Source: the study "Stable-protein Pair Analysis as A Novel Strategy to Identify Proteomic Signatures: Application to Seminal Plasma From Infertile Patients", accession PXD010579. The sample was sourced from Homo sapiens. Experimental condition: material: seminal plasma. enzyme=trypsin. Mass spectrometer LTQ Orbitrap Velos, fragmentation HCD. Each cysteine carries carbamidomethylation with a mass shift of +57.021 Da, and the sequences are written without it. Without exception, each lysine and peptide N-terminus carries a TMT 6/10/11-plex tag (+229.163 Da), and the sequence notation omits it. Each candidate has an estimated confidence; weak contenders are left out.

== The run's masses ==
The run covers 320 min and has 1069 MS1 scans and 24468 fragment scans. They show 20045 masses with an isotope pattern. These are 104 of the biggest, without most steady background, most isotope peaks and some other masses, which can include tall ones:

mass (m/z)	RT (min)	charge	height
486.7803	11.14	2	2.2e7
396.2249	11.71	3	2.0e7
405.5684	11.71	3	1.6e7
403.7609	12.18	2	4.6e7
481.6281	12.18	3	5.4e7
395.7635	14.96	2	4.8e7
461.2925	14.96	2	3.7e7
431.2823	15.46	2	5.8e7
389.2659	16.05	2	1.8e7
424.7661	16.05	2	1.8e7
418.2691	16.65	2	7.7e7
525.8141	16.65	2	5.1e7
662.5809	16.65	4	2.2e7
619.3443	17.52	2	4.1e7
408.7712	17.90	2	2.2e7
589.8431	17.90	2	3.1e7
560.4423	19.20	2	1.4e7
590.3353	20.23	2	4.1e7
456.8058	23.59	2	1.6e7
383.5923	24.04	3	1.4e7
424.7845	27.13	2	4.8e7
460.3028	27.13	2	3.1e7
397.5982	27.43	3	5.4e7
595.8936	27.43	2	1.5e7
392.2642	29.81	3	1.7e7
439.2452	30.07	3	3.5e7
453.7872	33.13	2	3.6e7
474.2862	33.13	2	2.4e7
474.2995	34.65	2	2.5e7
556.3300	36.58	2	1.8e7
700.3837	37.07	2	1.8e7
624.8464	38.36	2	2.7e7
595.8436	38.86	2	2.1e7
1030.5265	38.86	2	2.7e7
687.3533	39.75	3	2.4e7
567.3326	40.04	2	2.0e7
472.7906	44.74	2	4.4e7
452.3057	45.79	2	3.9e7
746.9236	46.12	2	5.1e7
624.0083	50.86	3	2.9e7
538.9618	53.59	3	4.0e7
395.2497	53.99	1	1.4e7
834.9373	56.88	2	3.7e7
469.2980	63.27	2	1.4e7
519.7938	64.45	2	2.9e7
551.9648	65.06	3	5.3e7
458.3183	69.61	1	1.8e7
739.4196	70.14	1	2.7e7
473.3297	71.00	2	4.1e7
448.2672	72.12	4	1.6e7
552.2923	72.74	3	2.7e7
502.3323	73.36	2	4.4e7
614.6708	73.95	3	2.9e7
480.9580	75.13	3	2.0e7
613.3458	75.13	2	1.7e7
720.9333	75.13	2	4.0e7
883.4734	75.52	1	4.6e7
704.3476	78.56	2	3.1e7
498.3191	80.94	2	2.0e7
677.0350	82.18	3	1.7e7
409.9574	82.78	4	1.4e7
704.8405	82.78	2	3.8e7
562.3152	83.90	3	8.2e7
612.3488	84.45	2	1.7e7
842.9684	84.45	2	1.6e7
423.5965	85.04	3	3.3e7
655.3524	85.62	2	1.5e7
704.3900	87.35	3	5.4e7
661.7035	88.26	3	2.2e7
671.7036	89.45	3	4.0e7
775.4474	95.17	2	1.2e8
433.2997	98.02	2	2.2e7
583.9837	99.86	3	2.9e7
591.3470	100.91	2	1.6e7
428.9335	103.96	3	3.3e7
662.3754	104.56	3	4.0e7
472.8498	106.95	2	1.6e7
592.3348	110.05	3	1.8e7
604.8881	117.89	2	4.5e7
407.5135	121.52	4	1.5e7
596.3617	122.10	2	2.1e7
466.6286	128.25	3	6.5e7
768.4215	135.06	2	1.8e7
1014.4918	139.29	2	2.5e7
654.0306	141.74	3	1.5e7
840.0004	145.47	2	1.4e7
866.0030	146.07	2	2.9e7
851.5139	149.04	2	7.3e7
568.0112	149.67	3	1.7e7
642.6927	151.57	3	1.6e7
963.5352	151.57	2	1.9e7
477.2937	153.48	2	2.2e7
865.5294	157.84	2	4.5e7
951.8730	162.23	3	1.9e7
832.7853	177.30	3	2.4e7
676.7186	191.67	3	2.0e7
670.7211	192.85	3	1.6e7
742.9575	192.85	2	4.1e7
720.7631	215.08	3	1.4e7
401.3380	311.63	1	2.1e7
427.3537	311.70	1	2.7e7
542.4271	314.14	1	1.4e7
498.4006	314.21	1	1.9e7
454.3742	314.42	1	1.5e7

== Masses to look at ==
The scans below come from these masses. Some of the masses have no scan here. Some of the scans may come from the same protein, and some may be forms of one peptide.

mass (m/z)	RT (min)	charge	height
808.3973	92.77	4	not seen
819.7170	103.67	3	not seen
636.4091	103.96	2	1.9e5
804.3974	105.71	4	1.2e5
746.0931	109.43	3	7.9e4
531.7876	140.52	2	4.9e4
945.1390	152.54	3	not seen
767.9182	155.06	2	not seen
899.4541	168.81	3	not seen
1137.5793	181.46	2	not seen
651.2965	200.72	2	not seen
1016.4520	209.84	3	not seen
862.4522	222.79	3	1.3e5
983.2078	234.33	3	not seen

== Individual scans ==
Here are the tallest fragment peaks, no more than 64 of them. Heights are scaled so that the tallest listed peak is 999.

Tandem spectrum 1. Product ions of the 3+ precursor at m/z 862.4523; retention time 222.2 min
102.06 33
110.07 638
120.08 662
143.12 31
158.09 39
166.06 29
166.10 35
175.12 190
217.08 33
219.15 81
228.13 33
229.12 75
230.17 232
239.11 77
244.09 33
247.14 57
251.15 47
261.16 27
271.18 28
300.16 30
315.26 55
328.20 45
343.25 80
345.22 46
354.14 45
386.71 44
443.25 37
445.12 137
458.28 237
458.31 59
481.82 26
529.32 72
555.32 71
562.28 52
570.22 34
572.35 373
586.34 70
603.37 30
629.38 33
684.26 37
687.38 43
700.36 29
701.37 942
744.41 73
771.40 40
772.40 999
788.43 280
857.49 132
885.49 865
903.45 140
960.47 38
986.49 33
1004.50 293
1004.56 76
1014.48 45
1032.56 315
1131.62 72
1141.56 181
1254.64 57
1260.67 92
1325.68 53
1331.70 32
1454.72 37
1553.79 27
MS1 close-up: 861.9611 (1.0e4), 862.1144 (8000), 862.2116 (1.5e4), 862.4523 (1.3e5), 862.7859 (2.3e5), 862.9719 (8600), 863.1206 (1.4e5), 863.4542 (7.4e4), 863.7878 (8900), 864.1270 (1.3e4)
Candidate: LDAGDALFVEAIHTDTDNLGIR
Match probability: 99%
Identified fragments: immonium E at 102.06, immonium H at 110.07, immonium F at 120.08, y1-NH3 at 158.09, y1 at 175.12, internal-TD at 217.08, internal-FV-CO at 219.15, internal-NL at 228.13, internal-VE at 229.12, cleaved tag at 230.17, internal-HT at 239.11, internal-DAG at 244.09, internal-FV at 247.14, internal-IH at 251.15, internal-LF at 261.16, y2-NH3 at 271.18, internal-DAL at 300.16, a1 at 315.26, y3-NH3 at 328.20, b1 at 343.25, y3 at 345.22, internal-HTD at 354.14, b2 at 458.28, y4 at 458.31, b3 at 529.32, y5-NH3 at 555.32, y10-H2O 2+ at 562.28, y5 at 572.35, b4 at 586.34, y6 at 687.38, b5 at 701.37, a6 at 744.41, y7-NH3 at 771.40, b6 at 772.40, y7 at 788.43, a7 at 857.49, b7 at 885.49, y8 at 903.45, y9-H2O at 986.49, y9 at 1004.50, a8 at 1004.56, b8 at 1032.56, b9 at 1131.62, y10 at 1141.56, y11 at 1254.64, b10 at 1260.67, y12 at 1325.68, b11 at 1331.70, y13 at 1454.72, y14 at 1553.79

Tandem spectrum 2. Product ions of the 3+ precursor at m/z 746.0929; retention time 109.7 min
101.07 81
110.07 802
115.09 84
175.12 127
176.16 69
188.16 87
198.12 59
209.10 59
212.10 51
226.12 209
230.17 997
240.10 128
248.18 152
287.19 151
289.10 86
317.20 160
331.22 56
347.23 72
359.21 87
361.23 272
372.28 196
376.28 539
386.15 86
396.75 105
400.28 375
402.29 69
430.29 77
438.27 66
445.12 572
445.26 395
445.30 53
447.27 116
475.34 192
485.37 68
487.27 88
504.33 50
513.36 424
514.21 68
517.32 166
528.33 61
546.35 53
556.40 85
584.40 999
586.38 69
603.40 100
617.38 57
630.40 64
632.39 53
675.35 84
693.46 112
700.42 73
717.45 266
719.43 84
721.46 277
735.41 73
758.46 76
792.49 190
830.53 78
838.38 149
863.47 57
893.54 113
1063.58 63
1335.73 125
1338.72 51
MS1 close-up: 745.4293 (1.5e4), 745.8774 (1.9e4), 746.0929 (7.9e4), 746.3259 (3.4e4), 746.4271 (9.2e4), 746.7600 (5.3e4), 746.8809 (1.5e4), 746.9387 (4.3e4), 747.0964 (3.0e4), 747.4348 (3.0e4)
Candidate: GIIAHATPQCQINQVK
Match probability: 99%
Identified fragments: immonium Q at 101.07, immonium H at 110.07, internal-PQ-CO at 198.12, internal-AH at 209.10, internal-PQ at 226.12, cleaved tag at 230.17, b1 at 287.19, internal-QC at 289.10, b5 2+ at 361.23, a2 at 372.28, y1 at 376.28, internal-PQC at 386.15, b6 2+ at 396.75, b2 at 400.28, b7-H2O 2+ at 438.27, b7 2+ at 447.27, y2 at 475.34, a3 at 485.37, b3 at 513.36, internal-PQCQ at 514.21, a4 at 556.40, b4 at 584.40, y3-NH3 at 586.38, y3 at 603.40, a5 at 693.46, y4-NH3 at 700.42, y4 at 717.45, b5 at 721.46, b6 at 792.49, y5 at 830.53, b7 at 893.54

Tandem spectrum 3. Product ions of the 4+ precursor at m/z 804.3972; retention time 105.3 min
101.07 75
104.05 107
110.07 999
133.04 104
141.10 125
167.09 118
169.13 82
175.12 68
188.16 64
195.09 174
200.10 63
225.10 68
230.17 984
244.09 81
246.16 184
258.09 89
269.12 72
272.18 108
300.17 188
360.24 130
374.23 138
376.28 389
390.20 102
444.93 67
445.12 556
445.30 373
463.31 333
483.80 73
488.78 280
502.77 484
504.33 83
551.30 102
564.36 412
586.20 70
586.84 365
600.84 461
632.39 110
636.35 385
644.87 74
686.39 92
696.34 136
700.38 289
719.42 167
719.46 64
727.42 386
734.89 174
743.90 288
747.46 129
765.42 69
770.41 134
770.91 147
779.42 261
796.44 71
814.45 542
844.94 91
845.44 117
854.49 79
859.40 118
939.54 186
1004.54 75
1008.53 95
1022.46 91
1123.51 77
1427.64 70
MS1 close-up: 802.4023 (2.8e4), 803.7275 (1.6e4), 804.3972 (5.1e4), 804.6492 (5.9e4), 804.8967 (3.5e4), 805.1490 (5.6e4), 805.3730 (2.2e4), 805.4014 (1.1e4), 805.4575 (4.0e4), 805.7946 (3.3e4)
Candidate: CKPCPVAQSAMVCGSDGHSYTSK
Match probability: 99%
Identified fragments: immonium Q at 101.07, immonium M at 104.05, immonium H at 110.07, immonium C(cam) at 133.04, internal-GH-CO at 167.09, internal-GH at 195.09, internal-AQ at 200.10, internal-HS at 225.10, cleaved tag at 230.17, internal-PC at 258.09, b2 2+ at 374.23, y1 at 376.28, b1 at 390.20, y2-H2O at 445.30, y2 at 463.31, b4 2+ at 502.77, b5 2+ at 551.30, y3 at 564.36, b6 2+ at 600.84, b7 2+ at 636.35, b8 2+ at 700.38, a2 at 719.46, y4 at 727.42, b9-H2O 2+ at 734.89, b9 2+ at 743.90, b2 at 747.46, b10-H2O 2+ at 770.41, b10-H2O 2+ isotope at 770.91, b10 2+ at 779.42, y5-H2O at 796.44, y5 at 814.45, b11 2+ at 844.94, b11 2+ isotope at 845.44, b4 at 1004.54, y7 at 1008.53, y11 at 1427.64

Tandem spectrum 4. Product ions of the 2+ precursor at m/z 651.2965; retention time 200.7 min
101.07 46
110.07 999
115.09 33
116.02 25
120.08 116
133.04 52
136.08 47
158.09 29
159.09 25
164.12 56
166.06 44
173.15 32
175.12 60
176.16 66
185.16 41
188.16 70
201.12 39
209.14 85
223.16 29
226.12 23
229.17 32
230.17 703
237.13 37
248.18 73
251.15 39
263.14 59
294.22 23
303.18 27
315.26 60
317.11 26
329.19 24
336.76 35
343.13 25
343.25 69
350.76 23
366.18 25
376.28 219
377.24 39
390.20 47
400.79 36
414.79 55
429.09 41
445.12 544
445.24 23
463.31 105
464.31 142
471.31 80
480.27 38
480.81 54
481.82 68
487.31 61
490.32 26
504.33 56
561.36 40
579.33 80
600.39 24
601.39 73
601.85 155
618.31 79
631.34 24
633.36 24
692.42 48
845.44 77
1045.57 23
Candidate: not identified

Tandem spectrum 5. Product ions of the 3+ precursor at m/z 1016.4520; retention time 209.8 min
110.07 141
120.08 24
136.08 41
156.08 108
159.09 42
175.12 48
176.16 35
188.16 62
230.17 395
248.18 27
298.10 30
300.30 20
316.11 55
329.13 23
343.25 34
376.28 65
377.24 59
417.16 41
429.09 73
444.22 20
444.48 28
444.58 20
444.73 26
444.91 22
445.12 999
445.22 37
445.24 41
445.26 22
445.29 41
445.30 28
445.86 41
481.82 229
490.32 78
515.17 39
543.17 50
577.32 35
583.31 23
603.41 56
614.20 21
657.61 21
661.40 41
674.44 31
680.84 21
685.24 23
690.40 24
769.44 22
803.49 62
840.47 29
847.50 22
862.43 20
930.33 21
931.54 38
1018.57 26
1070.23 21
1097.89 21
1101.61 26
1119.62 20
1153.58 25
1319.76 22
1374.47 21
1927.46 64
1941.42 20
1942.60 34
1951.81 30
Candidate: unassigned

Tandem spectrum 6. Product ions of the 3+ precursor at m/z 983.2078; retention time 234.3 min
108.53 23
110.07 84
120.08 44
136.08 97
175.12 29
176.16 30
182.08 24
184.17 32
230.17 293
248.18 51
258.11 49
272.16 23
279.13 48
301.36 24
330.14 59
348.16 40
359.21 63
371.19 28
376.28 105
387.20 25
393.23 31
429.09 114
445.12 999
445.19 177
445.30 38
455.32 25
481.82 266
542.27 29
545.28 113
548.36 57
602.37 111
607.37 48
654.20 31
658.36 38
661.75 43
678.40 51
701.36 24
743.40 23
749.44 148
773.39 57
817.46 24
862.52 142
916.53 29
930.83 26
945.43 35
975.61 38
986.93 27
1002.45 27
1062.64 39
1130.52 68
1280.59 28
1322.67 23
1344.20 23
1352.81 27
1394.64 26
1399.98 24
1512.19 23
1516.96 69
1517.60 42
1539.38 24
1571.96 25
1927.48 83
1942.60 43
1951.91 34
Candidate: YTIAALLSPYSYSTTAVVTNPKE
Match probability: 90%
Identified fragments: immonium Y at 136.08, cleaved tag at 230.17, b1 at 393.23, y3 at 602.37, b3 at 607.37, b4 at 678.40, b5 at 749.44, y5 at 817.46, b6 at 862.52, y6 at 916.53, b7 at 975.61, b8 at 1062.64

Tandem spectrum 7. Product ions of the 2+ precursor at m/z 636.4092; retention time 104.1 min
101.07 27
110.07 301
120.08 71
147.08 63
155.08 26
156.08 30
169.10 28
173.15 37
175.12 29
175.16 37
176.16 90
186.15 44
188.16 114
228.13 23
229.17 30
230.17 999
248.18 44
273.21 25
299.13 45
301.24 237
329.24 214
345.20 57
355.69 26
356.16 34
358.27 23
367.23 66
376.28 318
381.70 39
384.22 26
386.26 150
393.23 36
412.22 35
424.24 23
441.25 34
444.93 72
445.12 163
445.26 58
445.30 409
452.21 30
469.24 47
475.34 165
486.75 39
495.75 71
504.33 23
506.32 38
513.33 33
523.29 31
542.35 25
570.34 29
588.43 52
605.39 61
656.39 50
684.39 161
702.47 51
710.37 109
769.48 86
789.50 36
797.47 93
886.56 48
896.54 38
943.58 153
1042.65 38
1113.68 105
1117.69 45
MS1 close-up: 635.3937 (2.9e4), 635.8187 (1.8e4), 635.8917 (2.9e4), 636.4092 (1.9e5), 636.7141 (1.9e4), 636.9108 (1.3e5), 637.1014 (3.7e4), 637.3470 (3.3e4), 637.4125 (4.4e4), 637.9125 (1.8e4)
Candidate: VGPSNLVK
Match probability: 99%
Identified fragments: cleaved tag at 230.17, internal-PSN at 299.13, a1 at 301.24, b1 at 329.24, internal-GPSN at 356.16, a2 at 358.27, y1 at 376.28, b2 at 386.26, internal-PSNL at 412.22, y2 at 475.34, a4 at 542.35, b4 at 570.34, y3 at 588.43, a5 at 656.39, b5 at 684.39, y4 at 702.47, a6 at 769.48, y5 at 789.50, b6 at 797.47, y6 at 886.56, b7 at 896.54, y7 at 943.58

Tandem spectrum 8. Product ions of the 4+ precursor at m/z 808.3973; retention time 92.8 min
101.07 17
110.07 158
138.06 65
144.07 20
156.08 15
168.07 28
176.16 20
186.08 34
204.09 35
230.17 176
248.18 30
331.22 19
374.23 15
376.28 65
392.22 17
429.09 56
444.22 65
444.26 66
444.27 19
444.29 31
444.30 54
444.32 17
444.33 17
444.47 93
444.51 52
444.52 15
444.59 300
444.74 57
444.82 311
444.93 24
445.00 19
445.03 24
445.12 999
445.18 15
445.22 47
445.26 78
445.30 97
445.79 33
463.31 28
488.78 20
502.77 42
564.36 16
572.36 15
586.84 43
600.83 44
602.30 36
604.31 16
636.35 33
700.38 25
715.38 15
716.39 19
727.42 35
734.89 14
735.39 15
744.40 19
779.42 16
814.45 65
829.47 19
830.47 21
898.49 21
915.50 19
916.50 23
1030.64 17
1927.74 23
Against scan 3, this peptide measures about 16.00 Da heavier. The peaks in common include that scan's b7 2+, b8 2+, b10 2+, y1, y2, y3, y4 and y5.
Candidate: CKPCPVAQSAM(ox)VCGSDGHSYTSK
Match probability: 98%
Identified fragments: immonium Q at 101.07, immonium H at 110.07, cleaved tag at 230.17, b2 2+ at 374.23, y1 at 376.28, y2-H2O at 445.30, y2 at 463.31, b4 2+ at 502.77, y3 at 564.36, b6 2+ at 600.83, b7 2+ at 636.35, b8 2+ at 700.38, y4 at 727.42, b9-H2O 2+ at 734.89, b9-NH3 2+ at 735.39, b10 2+ at 779.42, y5 at 814.45

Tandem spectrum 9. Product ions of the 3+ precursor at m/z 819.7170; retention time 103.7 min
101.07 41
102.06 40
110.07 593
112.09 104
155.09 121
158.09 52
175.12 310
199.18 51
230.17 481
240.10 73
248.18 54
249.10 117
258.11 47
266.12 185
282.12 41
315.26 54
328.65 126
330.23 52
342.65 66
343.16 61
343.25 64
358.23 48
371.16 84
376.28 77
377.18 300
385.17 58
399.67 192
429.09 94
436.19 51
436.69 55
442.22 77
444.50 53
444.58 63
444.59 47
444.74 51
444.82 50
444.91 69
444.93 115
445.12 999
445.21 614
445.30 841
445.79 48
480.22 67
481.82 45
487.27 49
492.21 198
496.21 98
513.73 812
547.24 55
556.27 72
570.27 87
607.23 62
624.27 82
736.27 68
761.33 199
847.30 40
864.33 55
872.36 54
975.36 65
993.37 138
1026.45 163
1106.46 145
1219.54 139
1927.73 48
Candidate: no peptide assigned

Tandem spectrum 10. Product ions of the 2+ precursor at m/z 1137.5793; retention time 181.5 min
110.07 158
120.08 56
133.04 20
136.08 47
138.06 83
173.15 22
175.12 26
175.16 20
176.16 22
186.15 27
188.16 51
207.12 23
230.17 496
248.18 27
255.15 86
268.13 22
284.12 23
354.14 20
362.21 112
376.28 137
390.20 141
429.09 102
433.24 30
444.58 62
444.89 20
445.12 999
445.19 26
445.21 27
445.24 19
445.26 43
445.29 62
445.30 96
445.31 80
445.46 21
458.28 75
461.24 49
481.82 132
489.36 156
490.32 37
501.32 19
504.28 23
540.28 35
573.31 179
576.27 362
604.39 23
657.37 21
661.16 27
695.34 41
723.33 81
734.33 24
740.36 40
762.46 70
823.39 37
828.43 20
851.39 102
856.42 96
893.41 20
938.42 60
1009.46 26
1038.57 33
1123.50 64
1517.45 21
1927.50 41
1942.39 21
Candidate: CADFQSANLFEGTDLK
Match probability: 99%
Identified fragments: immonium F at 120.08, immonium C(cam) at 133.04, cleaved tag at 230.17, a1 at 362.21, y1 at 376.28, b1 at 390.20, a2 at 433.24, b2 at 461.24, y2 at 489.36, b3 at 576.27, y3 at 604.39, a4 at 695.34, b4 at 723.33, y5 at 762.46, a5 at 823.39, b5 at 851.39, b6 at 938.42, b7 at 1009.46, y7 at 1038.57, b8 at 1123.50

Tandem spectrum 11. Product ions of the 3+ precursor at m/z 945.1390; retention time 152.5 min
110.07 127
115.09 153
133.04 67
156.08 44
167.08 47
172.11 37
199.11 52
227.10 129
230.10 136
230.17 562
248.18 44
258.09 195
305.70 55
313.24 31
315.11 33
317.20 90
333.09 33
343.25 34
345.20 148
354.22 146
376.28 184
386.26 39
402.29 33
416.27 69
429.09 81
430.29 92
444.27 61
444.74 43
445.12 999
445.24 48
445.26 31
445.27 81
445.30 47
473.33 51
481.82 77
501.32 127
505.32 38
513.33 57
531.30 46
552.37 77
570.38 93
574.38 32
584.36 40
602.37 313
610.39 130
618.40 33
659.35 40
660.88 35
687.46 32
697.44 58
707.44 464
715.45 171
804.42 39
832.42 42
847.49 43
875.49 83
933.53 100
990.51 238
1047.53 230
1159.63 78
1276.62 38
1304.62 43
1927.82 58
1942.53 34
Candidate: SLATLCDGPCPCLPEPEPPKH
Match probability: 99%
Identified fragments: immonium H at 110.07, immonium C(cam) at 133.04, y1 at 156.08, internal-PE-CO at 199.11, internal-PE at 227.10, internal-PC-CO at 230.10, cleaved tag at 230.17, internal-PC at 258.09, y3 2+ at 305.70, internal-GPC at 315.11, b1 at 317.20, internal-CDG at 333.09, y4 2+ at 354.22, a2 at 402.29, b2 at 430.29, a3 at 473.33, b3 at 501.32, y2 at 513.33, internal-PPK at 552.37, a4 at 574.38, b4-H2O at 584.36, b4 at 602.37, y3 at 610.39, a5 at 687.46, b5-H2O at 697.44, y4 at 707.44, b5 at 715.45, a6 at 847.49, b6 at 875.49, y6 at 933.53, b7 at 990.51, b8 at 1047.53, y8 at 1159.63, a10 at 1276.62, b10 at 1304.62

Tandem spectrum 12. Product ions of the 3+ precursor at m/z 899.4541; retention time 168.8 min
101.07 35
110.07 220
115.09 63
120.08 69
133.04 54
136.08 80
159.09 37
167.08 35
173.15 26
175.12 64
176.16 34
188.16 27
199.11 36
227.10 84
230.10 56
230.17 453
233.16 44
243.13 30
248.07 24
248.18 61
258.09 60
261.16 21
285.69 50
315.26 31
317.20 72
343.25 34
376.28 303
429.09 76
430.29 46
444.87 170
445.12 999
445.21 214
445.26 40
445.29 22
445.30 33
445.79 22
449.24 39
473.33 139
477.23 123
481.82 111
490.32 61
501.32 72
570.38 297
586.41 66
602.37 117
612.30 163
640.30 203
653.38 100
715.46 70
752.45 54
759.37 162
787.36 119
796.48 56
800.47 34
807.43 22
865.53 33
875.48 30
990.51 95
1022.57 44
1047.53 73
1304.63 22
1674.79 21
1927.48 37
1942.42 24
Against scan 11, this peptide measures about 137.05 Da lighter. Recurring here: that scan's b2, b3, b4, b5, b6, b7, b8 and b10. Shifted by that mass, divided by the ion's charge: that scan's y2 to 376.28 (y1 here), y3 to 473.33 (y2 here), y4 to 570.38 (y3 here), y4 2+ to 285.69 (y3 2+ here), y6 to 796.48 (y5 here).
Candidate: SLATLCDGPCPCLPEPEPPK
Match probability: 99%
Identified fragments: immonium C(cam) at 133.04, cleaved tag at 230.17, y3 2+ at 285.69, b1 at 317.20, y1 at 376.28, b2 at 430.29, y2 at 473.33, b3 at 501.32, y3 at 570.38, b4 at 602.37, b5 at 715.46, y5 at 796.48, b6 at 875.48, b7 at 990.51, y7 at 1022.57, b8 at 1047.53, b10 at 1304.63, b13 at 1674.79

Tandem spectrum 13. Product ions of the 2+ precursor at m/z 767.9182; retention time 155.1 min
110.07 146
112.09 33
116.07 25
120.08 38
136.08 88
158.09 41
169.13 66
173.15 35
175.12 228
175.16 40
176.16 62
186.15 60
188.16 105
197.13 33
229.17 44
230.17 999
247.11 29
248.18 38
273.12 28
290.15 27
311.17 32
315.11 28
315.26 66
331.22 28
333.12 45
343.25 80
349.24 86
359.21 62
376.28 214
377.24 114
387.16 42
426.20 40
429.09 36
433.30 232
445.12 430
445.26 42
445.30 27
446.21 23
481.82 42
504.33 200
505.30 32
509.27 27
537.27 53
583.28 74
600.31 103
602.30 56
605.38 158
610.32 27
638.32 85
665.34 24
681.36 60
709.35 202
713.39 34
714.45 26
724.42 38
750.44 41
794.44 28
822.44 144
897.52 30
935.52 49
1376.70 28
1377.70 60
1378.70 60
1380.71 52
Candidate: FCTALLPVNDR
Match probability: 99%
Identified fragments: immonium R-NH3 at 112.09, immonium F at 120.08, y1-NH3 at 158.09, y1 at 175.12, cleaved tag at 230.17, y2-NH3 at 273.12, y2 at 290.15, internal-PVN at 311.17, internal-CTA-H2O at 315.11, internal-CTA at 333.12, a1 at 349.24, b1 at 377.24, y3-NH3 at 387.16, internal-PVND at 426.20, internal-CTAL at 446.21, a2 at 509.27, b2 at 537.27, y5-NH3 at 583.28, y5 at 600.31, a3 at 610.32, b3 at 638.32, a4 at 681.36, b4 at 709.35, y6 at 713.39, a5 at 794.44, b5 at 822.44, y8 at 897.52, b6 at 935.52

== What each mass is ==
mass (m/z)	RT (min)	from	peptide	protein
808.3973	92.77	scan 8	CKPCPVAQSAM(ox)VCGSDGHSYTSK	SPOCK1
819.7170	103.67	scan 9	unlabelled	-
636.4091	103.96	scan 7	VGPSNLVK	SPOCK1
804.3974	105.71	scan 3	CKPCPVAQSAMVCGSDGHSYTSK	SPOCK1
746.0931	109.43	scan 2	GIIAHATPQCQINQVK	PLA1A
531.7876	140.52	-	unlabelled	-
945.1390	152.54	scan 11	SLATLCDGPCPCLPEPEPPKH	SPOCK1
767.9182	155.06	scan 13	FCTALLPVNDR	PLA1A
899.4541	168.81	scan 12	SLATLCDGPCPCLPEPEPPK	SPOCK1
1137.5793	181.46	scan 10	CADFQSANLFEGTDLK	PLA1A
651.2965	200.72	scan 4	unlabelled	-
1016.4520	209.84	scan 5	unlabelled	-
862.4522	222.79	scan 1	LDAGDALFVEAIHTDTDNLGIR	PLA1A
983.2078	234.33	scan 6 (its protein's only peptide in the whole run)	YTIAALLSPYSYSTTAVVTNPKE	TTR (rests on one peptide)

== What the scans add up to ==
- Scans 1, 2, 10 and 13: 4 peptides of Phospholipase A1 member A (PLA1A, Q53H76). These scans cover residues 35-50, 205-226, 383-398 and 419-429 of its 456 residues.
- Scans 3, 7, 8, 11 and 12: 4 peptides of Testican-1 (SPOCK1, Q08629). These scans cover residues 128-158 and 171-191 of its 439 residues.